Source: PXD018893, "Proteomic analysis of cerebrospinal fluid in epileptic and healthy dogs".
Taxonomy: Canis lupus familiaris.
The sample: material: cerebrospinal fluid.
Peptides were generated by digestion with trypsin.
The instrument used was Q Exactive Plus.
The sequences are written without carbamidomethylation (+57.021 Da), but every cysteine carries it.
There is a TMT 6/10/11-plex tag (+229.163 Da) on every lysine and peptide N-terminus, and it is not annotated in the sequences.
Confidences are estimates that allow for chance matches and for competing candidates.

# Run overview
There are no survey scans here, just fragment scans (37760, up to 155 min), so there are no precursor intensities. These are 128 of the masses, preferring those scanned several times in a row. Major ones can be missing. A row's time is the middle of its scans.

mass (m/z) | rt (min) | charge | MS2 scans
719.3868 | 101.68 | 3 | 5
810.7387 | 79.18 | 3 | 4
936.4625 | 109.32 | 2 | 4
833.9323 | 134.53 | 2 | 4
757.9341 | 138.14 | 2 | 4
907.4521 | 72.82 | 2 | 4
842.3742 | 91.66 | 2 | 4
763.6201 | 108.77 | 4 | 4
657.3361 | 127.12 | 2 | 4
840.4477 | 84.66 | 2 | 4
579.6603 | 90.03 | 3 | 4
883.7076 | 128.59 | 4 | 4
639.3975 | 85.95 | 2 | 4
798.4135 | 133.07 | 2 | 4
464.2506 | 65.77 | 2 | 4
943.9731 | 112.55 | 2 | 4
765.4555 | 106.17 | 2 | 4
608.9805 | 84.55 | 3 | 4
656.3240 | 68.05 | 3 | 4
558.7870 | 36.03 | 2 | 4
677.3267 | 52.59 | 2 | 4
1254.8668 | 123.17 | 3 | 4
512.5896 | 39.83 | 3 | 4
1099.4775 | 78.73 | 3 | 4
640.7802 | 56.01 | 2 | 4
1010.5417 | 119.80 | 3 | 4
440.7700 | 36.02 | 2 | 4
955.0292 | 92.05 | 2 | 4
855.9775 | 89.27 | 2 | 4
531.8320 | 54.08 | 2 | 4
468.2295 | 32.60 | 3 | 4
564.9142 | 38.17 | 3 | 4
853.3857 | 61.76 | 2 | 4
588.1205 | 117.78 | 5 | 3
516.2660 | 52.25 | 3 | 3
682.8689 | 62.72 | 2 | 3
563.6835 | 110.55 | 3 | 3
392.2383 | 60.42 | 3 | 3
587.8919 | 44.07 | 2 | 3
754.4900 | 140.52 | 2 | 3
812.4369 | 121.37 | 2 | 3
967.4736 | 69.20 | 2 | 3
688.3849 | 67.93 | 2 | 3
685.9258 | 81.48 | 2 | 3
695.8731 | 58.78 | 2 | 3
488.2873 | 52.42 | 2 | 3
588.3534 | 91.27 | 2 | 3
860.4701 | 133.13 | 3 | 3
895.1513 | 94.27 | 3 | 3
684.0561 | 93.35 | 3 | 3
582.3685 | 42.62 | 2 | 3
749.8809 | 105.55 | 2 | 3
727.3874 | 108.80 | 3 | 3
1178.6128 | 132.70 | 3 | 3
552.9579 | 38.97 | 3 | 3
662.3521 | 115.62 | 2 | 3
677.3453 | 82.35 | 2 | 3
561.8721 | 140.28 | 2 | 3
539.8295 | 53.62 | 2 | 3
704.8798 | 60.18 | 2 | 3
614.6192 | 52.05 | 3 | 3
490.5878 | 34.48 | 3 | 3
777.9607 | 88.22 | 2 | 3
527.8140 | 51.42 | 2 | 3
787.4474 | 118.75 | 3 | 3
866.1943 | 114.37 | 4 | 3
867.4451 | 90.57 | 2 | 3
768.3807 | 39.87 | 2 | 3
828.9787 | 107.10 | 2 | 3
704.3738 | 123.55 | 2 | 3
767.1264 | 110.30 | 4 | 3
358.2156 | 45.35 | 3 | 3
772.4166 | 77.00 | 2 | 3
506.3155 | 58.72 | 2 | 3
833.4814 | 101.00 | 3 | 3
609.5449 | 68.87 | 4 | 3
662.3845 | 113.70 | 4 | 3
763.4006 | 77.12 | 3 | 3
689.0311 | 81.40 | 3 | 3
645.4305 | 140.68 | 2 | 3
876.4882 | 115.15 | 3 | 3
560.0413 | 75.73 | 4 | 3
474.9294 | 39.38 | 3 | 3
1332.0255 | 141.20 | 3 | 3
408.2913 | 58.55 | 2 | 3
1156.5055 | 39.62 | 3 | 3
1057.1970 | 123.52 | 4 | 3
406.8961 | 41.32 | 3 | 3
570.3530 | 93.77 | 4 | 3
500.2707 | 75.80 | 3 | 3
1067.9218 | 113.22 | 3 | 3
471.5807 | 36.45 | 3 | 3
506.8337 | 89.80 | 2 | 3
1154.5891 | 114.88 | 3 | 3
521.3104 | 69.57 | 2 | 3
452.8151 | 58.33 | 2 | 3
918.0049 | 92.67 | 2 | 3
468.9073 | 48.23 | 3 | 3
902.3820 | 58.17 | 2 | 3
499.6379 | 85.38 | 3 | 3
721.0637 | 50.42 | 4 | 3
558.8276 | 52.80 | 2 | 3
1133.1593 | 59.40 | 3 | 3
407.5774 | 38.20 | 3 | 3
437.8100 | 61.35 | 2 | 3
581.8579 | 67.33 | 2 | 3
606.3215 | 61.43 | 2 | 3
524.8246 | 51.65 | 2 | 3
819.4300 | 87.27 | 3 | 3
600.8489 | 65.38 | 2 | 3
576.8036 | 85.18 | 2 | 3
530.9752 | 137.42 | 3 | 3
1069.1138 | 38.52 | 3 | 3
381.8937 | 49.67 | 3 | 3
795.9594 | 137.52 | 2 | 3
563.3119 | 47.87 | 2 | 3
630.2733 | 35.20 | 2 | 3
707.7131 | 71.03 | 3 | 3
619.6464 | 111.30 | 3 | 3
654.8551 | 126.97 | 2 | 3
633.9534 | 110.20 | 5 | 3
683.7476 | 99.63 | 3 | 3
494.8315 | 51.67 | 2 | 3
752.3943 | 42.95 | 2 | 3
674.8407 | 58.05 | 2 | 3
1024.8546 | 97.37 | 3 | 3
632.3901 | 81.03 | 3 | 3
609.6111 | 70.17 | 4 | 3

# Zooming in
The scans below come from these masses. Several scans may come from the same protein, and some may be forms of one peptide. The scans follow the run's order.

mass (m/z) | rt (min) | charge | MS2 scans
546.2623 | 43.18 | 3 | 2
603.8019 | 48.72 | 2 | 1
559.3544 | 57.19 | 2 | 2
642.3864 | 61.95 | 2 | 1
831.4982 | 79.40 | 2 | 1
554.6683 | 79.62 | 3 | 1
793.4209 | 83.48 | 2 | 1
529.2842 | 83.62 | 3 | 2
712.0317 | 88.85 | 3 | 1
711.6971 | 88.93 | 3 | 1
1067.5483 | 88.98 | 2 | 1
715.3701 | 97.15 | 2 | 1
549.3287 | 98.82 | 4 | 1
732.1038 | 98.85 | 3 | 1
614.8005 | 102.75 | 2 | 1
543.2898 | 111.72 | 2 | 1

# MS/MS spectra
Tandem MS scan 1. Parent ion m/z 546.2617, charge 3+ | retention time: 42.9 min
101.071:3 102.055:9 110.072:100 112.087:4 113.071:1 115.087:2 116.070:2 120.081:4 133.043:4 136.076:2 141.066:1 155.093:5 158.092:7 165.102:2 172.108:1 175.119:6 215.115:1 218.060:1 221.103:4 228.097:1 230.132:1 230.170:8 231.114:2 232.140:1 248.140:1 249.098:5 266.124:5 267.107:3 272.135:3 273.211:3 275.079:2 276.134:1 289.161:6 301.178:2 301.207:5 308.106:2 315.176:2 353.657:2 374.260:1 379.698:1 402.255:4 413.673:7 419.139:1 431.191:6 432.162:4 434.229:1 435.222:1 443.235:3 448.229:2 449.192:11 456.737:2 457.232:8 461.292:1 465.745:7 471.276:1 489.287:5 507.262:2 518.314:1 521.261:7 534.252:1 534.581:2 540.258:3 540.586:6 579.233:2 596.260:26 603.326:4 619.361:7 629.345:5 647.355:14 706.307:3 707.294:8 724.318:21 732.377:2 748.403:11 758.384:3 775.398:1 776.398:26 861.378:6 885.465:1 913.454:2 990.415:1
First choice: ATSGTEHQFCGGR [firm]
Fragment matches: 175.119 y1, 232.140 y2, 289.161 y3, 449.192 y4, 596.260 y5, 724.318 y6, 861.378 y7, 431.191 y7 2+, 990.415 y8, 301.207 b1, 402.255 b2, 489.287 b3, 647.355 b5, 776.398 b6, 913.454 b7, 457.232 b7 2+, 521.261 b8 2+, 158.092 y1-NH3, 215.115 y2-NH3, 272.135 y3-NH3, 432.162 y4-NH3, 579.233 y5-NH3, 707.294 y6-NH3, 471.276 b3-H2O, 629.345 b5-H2O, 758.384 b6-H2O, 448.229 b7-H2O 2+, 273.211 a1, 374.260 a2, 461.292 a3, 619.361 a5, 748.403 a6, 885.465 a7, 540.258 parent-H2O 3+, 540.586 parent-NH3 3+, 218.060 int. CG, 248.140 int. QF-CO, 249.098 int. EH-H2O, 266.124 int. HQ, 267.107 int. EH, 275.079 int. CGG, 276.134 int. QF, 308.106 int. FC, 101.071 imm(Q), 102.055 imm(E), 110.072 imm(H), 112.087 imm(R-NH3), 120.081 imm(F), 133.043 imm(C(cam)), 230.170 tag ion

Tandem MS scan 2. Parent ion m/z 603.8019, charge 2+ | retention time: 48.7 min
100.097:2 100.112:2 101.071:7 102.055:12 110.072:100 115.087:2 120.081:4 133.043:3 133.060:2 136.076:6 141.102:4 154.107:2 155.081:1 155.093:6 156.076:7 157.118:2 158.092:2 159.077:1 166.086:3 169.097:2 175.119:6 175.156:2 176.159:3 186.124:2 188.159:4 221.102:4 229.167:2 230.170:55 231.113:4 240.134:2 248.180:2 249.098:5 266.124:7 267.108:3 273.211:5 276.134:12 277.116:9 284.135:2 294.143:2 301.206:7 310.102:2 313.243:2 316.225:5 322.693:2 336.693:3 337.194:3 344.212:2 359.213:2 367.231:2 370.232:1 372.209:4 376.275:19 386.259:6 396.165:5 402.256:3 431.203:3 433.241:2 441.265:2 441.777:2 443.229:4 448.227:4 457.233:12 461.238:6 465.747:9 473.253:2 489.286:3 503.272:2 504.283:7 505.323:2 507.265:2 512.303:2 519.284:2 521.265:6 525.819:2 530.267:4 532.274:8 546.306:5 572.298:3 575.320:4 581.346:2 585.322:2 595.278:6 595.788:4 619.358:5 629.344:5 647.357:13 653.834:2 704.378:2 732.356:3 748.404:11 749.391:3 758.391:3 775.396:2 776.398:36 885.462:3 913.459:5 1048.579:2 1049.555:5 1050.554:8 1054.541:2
Compared with scan 1, this peptide measures about 430.17 Da lighter. The peaks in common include scan 1's b1, b2, b3, b5, b6, b7, b7 2+ and b8 2+. Moved by the same mass: that scan's y5 to 166.086 (y1 here), y6 to 294.143 (y2 here), y7 to 431.203 (y3 here).
First choice: ATSGTEHQF [firm]
Fragment matches: 166.086 y1, 294.143 y2, 431.203 y3, 301.206 b1, 402.256 b2, 489.286 b3, 546.306 b4, 647.357 b5, 776.398 b6, 913.459 b7, 457.233 b7 2+, 521.265 b8 2+, 276.134 y2-H2O, 277.116 y2-NH3, 629.344 b5-H2O, 758.391 b6-H2O, 448.227 b7-H2O 2+, 273.211 a1, 619.358 a5, 748.404 a6, 885.462 a7, 101.071 imm(Q), 102.055 imm(E), 110.072 imm(H), 120.081 imm(F), 230.170 tag ion

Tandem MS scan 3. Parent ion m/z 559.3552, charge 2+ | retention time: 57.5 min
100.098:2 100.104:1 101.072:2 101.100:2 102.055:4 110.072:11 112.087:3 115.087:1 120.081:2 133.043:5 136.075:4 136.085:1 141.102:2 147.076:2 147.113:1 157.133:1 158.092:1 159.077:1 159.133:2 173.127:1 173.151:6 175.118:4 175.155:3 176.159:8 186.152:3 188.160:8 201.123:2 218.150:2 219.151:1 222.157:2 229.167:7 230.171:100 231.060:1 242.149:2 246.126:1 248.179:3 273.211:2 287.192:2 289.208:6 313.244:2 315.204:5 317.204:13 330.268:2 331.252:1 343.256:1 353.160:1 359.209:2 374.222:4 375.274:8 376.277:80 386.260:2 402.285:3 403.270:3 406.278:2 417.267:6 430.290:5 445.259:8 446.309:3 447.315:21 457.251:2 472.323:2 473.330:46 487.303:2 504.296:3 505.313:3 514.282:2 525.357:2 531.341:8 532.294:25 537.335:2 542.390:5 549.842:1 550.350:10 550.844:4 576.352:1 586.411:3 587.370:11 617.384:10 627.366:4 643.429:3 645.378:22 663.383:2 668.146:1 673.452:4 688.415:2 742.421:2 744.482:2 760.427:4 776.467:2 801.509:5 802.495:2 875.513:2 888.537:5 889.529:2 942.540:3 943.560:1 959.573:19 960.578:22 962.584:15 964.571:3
First choice: SGASLPK [firm]
Fragment matches: 376.277 y1, 473.330 y2, 586.411 y3, 673.452 y4, 744.482 y5, 801.509 y6, 317.204 b1, 374.222 b2, 445.259 b3, 532.294 b4, 645.378 b5, 742.421 b6, 514.282 b4-H2O, 627.366 b5-H2O, 289.208 a1, 417.267 a3, 504.296 a4, 617.384 a5, 550.350 parent-H2O 2+, 550.844 parent-NH3 2+, 230.171 tag ion

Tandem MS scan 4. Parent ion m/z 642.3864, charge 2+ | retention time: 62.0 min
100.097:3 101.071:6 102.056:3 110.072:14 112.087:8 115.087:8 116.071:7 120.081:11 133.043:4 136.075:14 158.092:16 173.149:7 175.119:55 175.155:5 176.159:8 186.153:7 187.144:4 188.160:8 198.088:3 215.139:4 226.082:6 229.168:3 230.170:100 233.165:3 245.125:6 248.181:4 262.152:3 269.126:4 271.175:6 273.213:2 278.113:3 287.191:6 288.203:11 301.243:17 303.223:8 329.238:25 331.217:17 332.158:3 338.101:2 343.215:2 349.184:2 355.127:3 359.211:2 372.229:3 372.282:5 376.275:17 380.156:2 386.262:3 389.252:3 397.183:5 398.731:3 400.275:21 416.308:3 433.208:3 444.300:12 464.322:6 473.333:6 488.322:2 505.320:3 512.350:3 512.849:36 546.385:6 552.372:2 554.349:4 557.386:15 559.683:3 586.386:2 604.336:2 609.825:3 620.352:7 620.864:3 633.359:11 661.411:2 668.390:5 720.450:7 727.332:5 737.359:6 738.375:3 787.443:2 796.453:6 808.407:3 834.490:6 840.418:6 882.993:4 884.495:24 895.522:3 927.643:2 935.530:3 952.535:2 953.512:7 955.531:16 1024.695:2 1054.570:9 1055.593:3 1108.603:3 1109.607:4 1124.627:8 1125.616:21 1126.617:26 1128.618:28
First choice: VAPGNQVTLR [firm]
Fragment matches: 175.119 y1, 288.203 y2, 389.252 y3, 488.322 y4, 787.443 y7, 884.495 y8, 955.531 y9, 329.238 b1, 400.275 b2, 554.349 b4, 668.390 b5, 796.453 b6, 895.522 b7, 158.092 y1-NH3, 271.175 y2-NH3, 301.243 a1, 372.282 a2, 269.126 int. PGN, 397.183 int. PGNQ, 101.071 imm(Q), 112.087 imm(R-NH3), 230.170 tag ion

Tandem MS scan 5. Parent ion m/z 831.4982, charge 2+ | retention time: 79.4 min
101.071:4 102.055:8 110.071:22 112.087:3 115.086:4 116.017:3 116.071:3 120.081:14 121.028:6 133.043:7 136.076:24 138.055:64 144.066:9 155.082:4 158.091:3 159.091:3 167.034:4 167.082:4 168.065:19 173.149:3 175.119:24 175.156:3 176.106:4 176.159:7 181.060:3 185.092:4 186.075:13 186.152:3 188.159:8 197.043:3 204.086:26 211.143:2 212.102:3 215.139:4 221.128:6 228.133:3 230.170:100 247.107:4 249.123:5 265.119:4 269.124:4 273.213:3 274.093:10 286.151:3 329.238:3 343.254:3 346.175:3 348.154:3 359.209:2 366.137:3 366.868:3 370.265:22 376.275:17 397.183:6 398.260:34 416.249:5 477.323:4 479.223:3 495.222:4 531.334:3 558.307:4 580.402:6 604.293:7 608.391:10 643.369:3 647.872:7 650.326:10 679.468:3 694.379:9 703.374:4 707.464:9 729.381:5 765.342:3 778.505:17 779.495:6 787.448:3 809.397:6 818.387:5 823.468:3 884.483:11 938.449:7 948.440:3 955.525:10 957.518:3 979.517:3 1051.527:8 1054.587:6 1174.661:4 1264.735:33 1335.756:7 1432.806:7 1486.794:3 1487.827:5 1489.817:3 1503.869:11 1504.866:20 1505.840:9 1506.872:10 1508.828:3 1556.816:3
Against scan 4, this peptide measures about 378.22 Da heavier. Recurring here: that scan's y1, y7, y8 and y9. Shifted by that mass: scan 4's b1 to 707.464 (b5 here), b2 to 778.505 (b6 here), b6 to 1174.661 (b10 here).
First choice: PAPLVAPGNQVTLR [firm]
Fragment matches: 175.119 y1, 787.448 y7, 884.483 y8, 955.525 y9, 1054.587 y10, 1264.735 y12, 1335.756 y13, 398.260 b2, 608.391 b4, 707.464 b5, 778.505 b6, 1174.661 b10, 158.091 y1-NH3, 370.265 a2, 580.402 a4, 679.468 a5, 269.124 int. PGN, 397.183 int. PGNQ, 101.071 imm(Q), 112.087 imm(R-NH3), 230.170 tag ion

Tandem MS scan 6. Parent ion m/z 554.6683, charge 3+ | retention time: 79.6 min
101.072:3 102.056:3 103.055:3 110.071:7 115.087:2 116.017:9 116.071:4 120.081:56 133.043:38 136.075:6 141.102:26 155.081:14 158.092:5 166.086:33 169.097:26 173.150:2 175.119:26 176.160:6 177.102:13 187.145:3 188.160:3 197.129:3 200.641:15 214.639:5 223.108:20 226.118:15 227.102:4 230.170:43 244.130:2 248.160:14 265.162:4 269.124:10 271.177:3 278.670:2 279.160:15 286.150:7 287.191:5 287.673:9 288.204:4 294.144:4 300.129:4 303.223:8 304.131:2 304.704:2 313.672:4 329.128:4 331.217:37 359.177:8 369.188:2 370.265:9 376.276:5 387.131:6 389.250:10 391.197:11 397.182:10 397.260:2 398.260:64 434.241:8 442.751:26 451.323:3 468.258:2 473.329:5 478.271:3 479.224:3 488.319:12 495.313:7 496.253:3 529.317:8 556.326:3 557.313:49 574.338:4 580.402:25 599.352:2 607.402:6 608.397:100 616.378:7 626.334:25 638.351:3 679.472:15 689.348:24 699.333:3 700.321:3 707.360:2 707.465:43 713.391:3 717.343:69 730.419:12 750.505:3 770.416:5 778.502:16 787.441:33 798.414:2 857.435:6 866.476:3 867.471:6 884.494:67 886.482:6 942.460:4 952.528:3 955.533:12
The same neutral mass as scan 5, at another charge and at about the same time. The peaks in common include scan 5's b2, b4, b5, b6, y1, y7, y8 and y9.
First choice: PAPLVAPGNQVTLR [firm]
Fragment matches: 175.119 y1, 288.204 y2, 389.250 y3, 488.319 y4, 616.378 y5, 730.419 y6, 787.441 y7, 884.494 y8, 442.751 y8 2+, 955.533 y9, 478.271 y9 2+, 398.260 b2, 495.313 b3, 608.397 b4, 707.465 b5, 778.502 b6, 158.092 y1-NH3, 271.177 y2-NH3, 599.352 y5-NH3, 713.391 y6-NH3, 770.416 y7-NH3, 866.476 y8-H2O, 867.471 y8-NH3, 434.241 y8-NH3 2+, 370.265 a2, 580.402 a4, 679.472 a5, 750.505 a6, 226.118 int. APG, 269.124 int. PGN, 300.129 int. GNQ, 397.182 int. PGNQ, 496.253 int. PGNQV, 101.072 imm(Q), 230.170 tag ion

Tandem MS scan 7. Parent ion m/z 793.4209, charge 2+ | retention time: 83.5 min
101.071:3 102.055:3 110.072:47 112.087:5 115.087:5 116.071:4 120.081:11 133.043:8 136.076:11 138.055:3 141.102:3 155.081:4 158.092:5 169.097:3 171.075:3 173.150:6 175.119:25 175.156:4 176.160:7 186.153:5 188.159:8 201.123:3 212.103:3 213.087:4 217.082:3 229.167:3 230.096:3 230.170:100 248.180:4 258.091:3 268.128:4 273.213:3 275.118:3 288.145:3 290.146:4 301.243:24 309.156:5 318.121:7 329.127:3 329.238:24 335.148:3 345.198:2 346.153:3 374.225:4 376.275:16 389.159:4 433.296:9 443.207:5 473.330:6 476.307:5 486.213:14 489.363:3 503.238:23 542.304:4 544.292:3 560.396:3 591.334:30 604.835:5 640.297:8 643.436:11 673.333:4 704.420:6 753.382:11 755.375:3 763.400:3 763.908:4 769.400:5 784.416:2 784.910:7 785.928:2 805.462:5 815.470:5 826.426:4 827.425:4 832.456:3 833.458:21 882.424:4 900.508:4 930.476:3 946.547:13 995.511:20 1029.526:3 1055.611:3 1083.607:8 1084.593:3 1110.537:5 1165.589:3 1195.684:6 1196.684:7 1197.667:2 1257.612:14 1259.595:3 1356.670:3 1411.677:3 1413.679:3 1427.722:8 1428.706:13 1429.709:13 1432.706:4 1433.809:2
First choice: VFDLELHPACR [firm]
Fragment matches: 175.119 y1, 335.148 y2, 503.238 y4, 640.297 y5, 753.382 y6, 882.424 y7, 995.511 y8, 1110.537 y9, 1257.612 y10, 329.238 b1, 476.307 b2, 591.334 b3, 704.420 b4, 833.458 b5, 946.547 b6, 1083.607 b7, 542.304 b7 2+, 158.092 y1-NH3, 318.121 y2-NH3, 389.159 y3-NH3, 486.213 y4-NH3, 301.243 a1, 805.462 a5, 1055.611 a7, 784.416 parent-H2O 2+, 784.910 parent-NH3 2+, 141.102 int. PA-CO, 169.097 int. PA, 329.127 int. PAC, 102.055 imm(E), 110.072 imm(H), 112.087 imm(R-NH3), 120.081 imm(F), 133.043 imm(C(cam)), 230.170 tag ion

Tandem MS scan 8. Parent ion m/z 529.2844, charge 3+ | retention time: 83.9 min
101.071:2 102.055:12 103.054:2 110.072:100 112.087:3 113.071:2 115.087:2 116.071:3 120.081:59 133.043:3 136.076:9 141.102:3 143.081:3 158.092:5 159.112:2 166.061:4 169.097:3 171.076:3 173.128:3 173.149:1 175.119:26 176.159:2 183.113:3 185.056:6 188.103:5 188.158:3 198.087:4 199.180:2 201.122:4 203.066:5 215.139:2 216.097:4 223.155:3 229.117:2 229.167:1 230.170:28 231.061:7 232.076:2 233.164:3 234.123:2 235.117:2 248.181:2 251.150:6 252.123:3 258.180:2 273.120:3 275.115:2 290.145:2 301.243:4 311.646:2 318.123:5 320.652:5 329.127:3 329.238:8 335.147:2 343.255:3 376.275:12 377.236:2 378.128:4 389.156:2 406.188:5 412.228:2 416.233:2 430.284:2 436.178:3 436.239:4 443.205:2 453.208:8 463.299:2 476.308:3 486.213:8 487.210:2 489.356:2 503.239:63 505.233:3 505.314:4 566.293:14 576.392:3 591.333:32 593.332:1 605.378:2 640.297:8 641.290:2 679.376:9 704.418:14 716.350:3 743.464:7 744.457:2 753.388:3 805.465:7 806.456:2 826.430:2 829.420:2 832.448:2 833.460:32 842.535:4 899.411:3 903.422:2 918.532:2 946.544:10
The same neutral mass as scan 7, at another charge and at about the same time. The peaks in common include scan 7's b4, b5, b6, y1, y2, y4, y5 and y6.
First choice: VFDLELHPACR [firm]
Fragment matches: 175.119 y1, 335.147 y2, 406.188 y3, 503.239 y4, 252.123 y4 2+, 640.297 y5, 320.652 y5 2+, 753.388 y6, 329.238 b1, 476.308 b2, 591.333 b3, 704.418 b4, 833.460 b5, 946.544 b6, 158.092 y1-NH3, 318.123 y2-NH3, 389.156 y3-NH3, 486.213 y4-NH3, 301.243 a1, 805.465 a5, 141.102 int. PA-CO, 169.097 int. PA, 201.122 int. DL-CO, 223.155 int. LH-CO, 229.117 int. DL, 232.076 int. AC, 235.117 int. HP, 251.150 int. LH, 329.127 int. PAC, 102.055 imm(E), 110.072 imm(H), 112.087 imm(R-NH3), 120.081 imm(F), 133.043 imm(C(cam)), 230.170 tag ion

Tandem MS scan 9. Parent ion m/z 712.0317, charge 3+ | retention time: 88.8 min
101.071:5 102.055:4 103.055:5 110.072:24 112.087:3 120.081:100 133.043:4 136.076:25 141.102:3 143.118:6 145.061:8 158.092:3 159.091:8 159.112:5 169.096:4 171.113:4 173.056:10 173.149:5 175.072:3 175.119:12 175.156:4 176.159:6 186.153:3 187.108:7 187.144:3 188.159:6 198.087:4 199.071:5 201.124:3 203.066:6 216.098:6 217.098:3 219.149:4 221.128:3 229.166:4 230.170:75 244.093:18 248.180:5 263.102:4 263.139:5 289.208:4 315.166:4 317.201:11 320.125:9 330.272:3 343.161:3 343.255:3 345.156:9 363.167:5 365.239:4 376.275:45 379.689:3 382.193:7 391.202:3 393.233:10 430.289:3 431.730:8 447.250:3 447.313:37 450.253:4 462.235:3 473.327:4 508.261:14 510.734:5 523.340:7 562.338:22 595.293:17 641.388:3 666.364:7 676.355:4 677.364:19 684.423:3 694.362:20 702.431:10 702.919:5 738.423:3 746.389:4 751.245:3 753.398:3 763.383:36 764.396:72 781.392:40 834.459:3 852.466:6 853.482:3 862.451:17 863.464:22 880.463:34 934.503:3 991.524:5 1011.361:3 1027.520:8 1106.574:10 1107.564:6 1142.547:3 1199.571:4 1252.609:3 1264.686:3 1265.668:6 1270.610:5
First choice: YDSVSVFN(deam)GAVSDDAK as its M+1 isotope [good]
Fragment matches: 376.275 y1, 447.313 y2, 562.338 y3, 677.364 y4, 764.396 y5, 863.464 y6, 934.503 y7, 991.524 y8, 393.233 b1, 508.261 b2, 595.293 b3, 694.362 b4, 781.392 b5, 880.463 b6, 1027.520 b7, 1142.547 b8, 1199.571 b9, 1270.610 b10, 430.289 y2-NH3, 746.389 y5-H2O, 676.355 b4-H2O, 763.383 b5-H2O, 862.451 b6-H2O, 1252.609 b10-H2O, 365.239 a1, 666.364 a4, 753.398 a5, 852.466 a6, 143.118 int. AV-CO, 145.061 int. N(deam)G-CO, 159.112 int. SV-CO, 169.096 int. SV-H2O, 171.113 int. AV, 173.056 int. N(deam)G, 175.072 int. DS-CO, 187.108 int. SV, 203.066 int. DS, 244.093 int. N(deam)GA, 263.102 int. FN(deam), 315.166 int. GAVS, 320.125 int. FN(deam)G, 343.161 int. N(deam)GAV, 120.081 imm(F), 136.076 imm(Y), 230.170 tag ion

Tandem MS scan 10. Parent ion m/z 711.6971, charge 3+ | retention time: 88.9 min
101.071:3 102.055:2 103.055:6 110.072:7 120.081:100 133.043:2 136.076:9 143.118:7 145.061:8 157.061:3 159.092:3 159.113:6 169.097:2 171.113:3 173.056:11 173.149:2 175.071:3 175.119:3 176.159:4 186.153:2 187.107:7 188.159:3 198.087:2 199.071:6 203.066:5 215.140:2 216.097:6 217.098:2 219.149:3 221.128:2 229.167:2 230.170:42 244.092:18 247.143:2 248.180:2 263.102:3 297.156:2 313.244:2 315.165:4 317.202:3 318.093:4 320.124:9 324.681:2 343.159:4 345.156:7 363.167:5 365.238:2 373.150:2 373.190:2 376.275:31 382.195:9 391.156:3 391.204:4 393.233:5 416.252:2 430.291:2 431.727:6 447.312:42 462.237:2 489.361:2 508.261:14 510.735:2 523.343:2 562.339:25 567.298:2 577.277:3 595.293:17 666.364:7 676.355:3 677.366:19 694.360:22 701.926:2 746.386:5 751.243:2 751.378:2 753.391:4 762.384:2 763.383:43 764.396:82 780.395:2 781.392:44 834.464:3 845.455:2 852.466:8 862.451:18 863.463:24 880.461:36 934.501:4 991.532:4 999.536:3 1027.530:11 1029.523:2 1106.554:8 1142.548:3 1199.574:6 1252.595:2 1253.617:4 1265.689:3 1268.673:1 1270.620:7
First choice: YDSVSVFN(deam)GAVSDDAK [firm]
Fragment matches: 376.275 y1, 447.312 y2, 562.339 y3, 677.366 y4, 764.396 y5, 863.463 y6, 934.501 y7, 991.532 y8, 1106.554 y9, 1253.617 y10, 393.233 b1, 508.261 b2, 595.293 b3, 694.360 b4, 781.392 b5, 880.461 b6, 1027.530 b7, 1142.548 b8, 1199.574 b9, 1270.620 b10, 430.291 y2-NH3, 746.386 y5-H2O, 845.455 y6-H2O, 577.277 b3-H2O, 676.355 b4-H2O, 763.383 b5-H2O, 862.451 b6-H2O, 1252.595 b10-H2O, 365.238 a1, 567.298 a3, 666.364 a4, 852.466 a6, 999.536 a7, 143.118 int. AV-CO, 145.061 int. N(deam)G-CO, 159.113 int. SV-CO, 169.097 int. SV-H2O, 171.113 int. AV, 173.056 int. N(deam)G, 175.071 int. DS-CO, 187.107 int. SV, 203.066 int. DS, 219.149 int. VF-CO, 244.092 int. N(deam)GA, 247.143 int. VF, 263.102 int. FN(deam), 315.165 int. GAVS, 318.093 int. SDD, 320.124 int. FN(deam)G, 343.159 int. N(deam)GAV, 120.081 imm(F), 136.076 imm(Y), 230.170 tag ion

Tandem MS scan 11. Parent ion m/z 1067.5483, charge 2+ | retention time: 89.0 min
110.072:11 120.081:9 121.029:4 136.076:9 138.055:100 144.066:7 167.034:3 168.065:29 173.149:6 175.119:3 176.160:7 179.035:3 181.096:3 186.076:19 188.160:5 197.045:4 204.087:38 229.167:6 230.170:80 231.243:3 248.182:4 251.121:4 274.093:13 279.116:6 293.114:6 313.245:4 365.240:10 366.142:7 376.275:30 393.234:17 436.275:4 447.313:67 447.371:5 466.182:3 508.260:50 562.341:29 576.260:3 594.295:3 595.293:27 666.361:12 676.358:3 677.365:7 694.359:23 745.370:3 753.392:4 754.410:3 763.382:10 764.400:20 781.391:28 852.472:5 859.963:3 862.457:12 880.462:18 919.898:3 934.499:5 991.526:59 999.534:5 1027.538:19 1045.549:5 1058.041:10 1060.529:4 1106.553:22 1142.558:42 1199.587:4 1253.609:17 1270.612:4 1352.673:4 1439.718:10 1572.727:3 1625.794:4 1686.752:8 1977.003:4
First choice: YDSVSVFN(deam)GAVSDDAK as its M+1 isotope [good]
Fragment matches: 376.275 y1, 447.313 y2, 562.341 y3, 677.365 y4, 764.400 y5, 934.499 y7, 991.526 y8, 1106.553 y9, 1253.609 y10, 1352.673 y11, 1439.718 y12, 393.234 b1, 508.260 b2, 595.293 b3, 694.359 b4, 781.391 b5, 880.462 b6, 1027.538 b7, 1142.558 b8, 1199.587 b9, 1270.612 b10, 1686.752 b14, 676.358 b4-H2O, 763.382 b5-H2O, 862.457 b6-H2O, 365.240 a1, 666.361 a4, 852.472 a6, 999.534 a7, 1058.041 parent-H2O 2+, 120.081 imm(F), 136.076 imm(Y), 230.170 tag ion

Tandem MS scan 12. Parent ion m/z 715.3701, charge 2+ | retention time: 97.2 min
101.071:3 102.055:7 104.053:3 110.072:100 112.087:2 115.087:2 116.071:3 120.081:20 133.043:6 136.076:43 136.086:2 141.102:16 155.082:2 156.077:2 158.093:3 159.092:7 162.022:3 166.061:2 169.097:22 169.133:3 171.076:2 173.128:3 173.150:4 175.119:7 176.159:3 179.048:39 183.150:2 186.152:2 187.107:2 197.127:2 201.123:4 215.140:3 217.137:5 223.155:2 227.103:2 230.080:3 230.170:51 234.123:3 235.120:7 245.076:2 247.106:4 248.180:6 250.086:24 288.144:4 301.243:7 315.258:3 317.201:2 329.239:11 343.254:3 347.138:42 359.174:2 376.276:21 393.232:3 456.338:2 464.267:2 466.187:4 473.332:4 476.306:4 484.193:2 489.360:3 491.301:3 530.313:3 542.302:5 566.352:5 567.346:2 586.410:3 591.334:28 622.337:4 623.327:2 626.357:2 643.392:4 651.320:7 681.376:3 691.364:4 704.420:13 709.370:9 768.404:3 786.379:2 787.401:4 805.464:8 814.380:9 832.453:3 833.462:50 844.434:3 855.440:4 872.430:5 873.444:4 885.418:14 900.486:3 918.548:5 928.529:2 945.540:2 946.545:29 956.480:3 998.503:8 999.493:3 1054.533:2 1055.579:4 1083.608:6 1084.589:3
Relative to scan 7, this peptide measures about 156.10 Da lighter. Recurring here: that scan's b1, b2, b3, b4, b5, b6, b7 and b7 2+. Moved by the same mass: scan 7's y2 to 179.048 (y1 here), y4 to 347.138 (y3 here), y5 to 484.193 (y4 here).
First choice: VFDLELHPAC [firm]
Fragment matches: 179.048 y1, 250.086 y2, 347.138 y3, 484.193 y4, 329.239 b1, 476.306 b2, 591.334 b3, 704.420 b4, 833.462 b5, 946.545 b6, 1083.608 b7, 542.302 b7 2+, 466.187 y4-H2O, 928.529 b6-H2O, 301.243 a1, 805.464 a5, 918.548 a6, 141.102 int. PA-CO, 169.097 int. PA, 235.120 int. HP, 102.055 imm(E), 110.072 imm(H), 120.081 imm(F), 133.043 imm(C(cam)), 230.170 tag ion

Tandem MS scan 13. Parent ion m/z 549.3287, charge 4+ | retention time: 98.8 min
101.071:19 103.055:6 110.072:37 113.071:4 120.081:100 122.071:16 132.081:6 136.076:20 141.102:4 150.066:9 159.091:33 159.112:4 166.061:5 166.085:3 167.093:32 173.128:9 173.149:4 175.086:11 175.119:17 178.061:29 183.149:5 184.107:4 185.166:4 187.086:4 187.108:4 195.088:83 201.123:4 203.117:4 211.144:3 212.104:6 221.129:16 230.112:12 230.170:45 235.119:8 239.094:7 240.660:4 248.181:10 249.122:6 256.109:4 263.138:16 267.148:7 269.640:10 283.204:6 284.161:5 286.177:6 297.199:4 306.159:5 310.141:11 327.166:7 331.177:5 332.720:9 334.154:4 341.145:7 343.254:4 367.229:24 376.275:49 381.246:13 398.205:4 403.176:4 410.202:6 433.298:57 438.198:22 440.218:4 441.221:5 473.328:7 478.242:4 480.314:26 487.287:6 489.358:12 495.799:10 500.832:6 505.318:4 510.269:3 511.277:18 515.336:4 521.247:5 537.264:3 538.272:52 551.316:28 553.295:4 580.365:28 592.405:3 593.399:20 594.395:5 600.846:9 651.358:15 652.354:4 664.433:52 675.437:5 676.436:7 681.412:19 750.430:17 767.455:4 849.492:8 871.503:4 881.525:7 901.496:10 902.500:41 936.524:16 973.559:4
First choice: HIIAPPDQVISLTFGK [firm]
Fragment matches: 376.275 y1, 433.298 y2, 580.365 y3, 681.412 y4, 881.525 y6, 367.229 b1, 480.314 b2, 240.660 b2 2+, 593.399 b3, 297.199 b3 2+, 664.433 b4, 332.720 b4 2+, 381.246 b5 2+, 973.559 b7, 487.287 b7 2+, 551.316 b8 2+, 600.846 b9 2+, 849.492 y14-NH3 2+, 901.496 b15-NH3 2+, 310.141 int. PPD, 341.145 int. PDQ, 438.198 int. PPDQ, 537.264 int. PPDQV, 553.295 int. PDQVI, 101.071 imm(Q), 110.072 imm(H), 120.081 imm(F), 230.170 tag ion

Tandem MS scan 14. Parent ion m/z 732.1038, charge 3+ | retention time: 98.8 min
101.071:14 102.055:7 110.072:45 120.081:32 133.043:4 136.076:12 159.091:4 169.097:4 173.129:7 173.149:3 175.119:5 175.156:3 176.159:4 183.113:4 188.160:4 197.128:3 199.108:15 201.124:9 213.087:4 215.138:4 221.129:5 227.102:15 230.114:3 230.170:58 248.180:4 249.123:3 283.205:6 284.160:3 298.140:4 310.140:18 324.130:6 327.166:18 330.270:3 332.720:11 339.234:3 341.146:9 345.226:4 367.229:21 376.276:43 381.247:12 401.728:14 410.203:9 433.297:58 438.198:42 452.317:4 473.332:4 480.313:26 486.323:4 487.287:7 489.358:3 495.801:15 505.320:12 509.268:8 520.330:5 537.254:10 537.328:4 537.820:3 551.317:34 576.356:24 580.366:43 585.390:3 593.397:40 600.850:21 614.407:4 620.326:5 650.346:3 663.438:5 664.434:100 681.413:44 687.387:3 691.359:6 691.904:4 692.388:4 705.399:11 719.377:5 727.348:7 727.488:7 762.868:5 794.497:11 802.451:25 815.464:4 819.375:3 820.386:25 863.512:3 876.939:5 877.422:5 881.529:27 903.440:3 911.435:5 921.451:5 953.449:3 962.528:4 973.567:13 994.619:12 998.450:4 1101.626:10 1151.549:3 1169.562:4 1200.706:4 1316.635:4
The same neutral mass as scan 13, at another charge and at about the same time. Shared peaks include that scan's b7 2+, b8 2+, b9 2+, y1, y2, y3, y4 and y6.
First choice: HIIAPPDQVISLTFGK [firm]
Fragment matches: 376.276 y1, 433.297 y2, 580.366 y3, 681.413 y4, 794.497 y5, 881.529 y6, 994.619 y7, 367.229 b1, 480.313 b2, 593.397 b3, 664.434 b4, 332.720 b4 2+, 381.247 b5 2+, 973.567 b7, 487.287 b7 2+, 1101.626 b8, 551.317 b8 2+, 600.850 b9 2+, 863.512 y6-H2O, 691.904 b11-H2O 2+, 339.234 a1, 452.317 a2, 169.097 int. AP, 173.129 int. IS-CO, 183.113 int. IS-H2O, 197.128 int. LT-H2O, 201.124 int. IS, 213.087 int. PD, 215.138 int. LT, 221.129 int. TF-CO, 249.123 int. TF, 310.140 int. PPD, 341.146 int. PDQ, 438.198 int. PPDQ, 650.346 int. PPDQVI, 101.071 imm(Q), 110.072 imm(H), 120.081 imm(F), 230.170 tag ion

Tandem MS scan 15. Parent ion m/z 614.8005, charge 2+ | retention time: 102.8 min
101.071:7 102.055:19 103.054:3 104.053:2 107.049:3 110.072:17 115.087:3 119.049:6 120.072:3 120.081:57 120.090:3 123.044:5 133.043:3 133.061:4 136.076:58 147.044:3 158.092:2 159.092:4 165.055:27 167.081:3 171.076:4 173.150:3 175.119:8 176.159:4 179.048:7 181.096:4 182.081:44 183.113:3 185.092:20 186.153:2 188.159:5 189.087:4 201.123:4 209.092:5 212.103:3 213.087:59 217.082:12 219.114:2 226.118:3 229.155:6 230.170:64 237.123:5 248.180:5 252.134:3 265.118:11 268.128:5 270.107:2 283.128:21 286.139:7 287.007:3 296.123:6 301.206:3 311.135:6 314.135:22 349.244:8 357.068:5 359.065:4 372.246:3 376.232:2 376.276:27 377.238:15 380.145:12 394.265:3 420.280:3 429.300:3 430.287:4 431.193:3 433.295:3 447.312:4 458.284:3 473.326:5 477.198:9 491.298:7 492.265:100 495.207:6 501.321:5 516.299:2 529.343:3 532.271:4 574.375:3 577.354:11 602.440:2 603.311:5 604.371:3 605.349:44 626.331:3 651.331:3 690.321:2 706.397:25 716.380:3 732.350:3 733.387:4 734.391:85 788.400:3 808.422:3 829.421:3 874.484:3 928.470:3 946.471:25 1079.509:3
First choice: FDLEPDTY [firm]
Fragment matches: 182.081 y1, 283.128 y2, 495.207 y4, 377.238 b1, 492.265 b2, 605.349 b3, 734.391 b4, 946.471 b6, 265.118 y2-H2O, 380.145 y3-H2O, 477.198 y4-H2O, 716.380 b4-H2O, 349.244 a1, 577.354 a3, 706.397 a4, 185.092 int. PD-CO, 189.087 int. DT-CO, 213.087 int. PD, 217.082 int. DT, 296.123 int. PDT-H2O, 314.135 int. PDT, 102.055 imm(E), 120.081 imm(F), 136.076 imm(Y), 230.170 tag ion

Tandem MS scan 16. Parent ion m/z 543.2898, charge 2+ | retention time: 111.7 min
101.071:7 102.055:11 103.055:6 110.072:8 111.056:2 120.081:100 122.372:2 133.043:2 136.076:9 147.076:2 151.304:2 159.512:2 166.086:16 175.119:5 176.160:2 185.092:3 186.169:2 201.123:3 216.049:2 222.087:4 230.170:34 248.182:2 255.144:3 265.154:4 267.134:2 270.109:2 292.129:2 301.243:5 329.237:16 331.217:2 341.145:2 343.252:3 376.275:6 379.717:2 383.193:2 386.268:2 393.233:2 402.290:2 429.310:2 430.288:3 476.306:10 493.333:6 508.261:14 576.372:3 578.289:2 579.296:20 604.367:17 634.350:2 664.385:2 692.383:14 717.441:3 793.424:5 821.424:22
First choice: YDALEVF [firm]
Fragment matches: 166.086 y1, 265.154 y2, 393.233 b1, 508.261 b2, 579.296 b3, 692.383 b4, 821.424 b5, 664.385 a4, 793.424 a5, 102.055 imm(E), 120.081 imm(F), 136.076 imm(Y), 230.170 tag ion

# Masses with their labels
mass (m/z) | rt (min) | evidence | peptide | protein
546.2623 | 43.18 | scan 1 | ATSGTEHQFCGGR | PCOLCE
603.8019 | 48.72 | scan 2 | ATSGTEHQF | PCOLCE
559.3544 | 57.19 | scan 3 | SGASLPK | PCOLCE
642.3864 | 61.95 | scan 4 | VAPGNQVTLR | PCOLCE
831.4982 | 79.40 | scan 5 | PAPLVAPGNQVTLR | PCOLCE
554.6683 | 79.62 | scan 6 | PAPLVAPGNQVTLR | PCOLCE
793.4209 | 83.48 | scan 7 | VFDLELHPACR | PCOLCE
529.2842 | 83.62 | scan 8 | VFDLELHPACR | PCOLCE
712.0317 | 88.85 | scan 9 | YDSVSVFN(deam)GAVSDDAK as its M+1 isotope | PCOLCE
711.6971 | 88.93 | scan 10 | YDSVSVFN(deam)GAVSDDAK | PCOLCE
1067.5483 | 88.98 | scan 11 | YDSVSVFN(deam)GAVSDDAK as its M+1 isotope | PCOLCE
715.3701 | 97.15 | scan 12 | VFDLELHPAC | PCOLCE
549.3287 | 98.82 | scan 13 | HIIAPPDQVISLTFGK | PCOLCE
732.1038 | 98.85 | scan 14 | HIIAPPDQVISLTFGK | PCOLCE
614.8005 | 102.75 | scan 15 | FDLEPDTY | PCOLCE
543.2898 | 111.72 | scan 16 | YDALEVF | PCOLCE

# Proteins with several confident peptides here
- Scans 1, 2, 3, 4, 5, 6, 7, 8, 9, 10, 11, 12, 13, 14, 15 and 16: 11 peptides of Procollagen C-endopeptidase enhancer (PCOLCE, A0A8C0SJ81). These scans cover residues 81-98, 117-130, 150-162, 189-212, 215-230 and 292-298 of its 458 residues.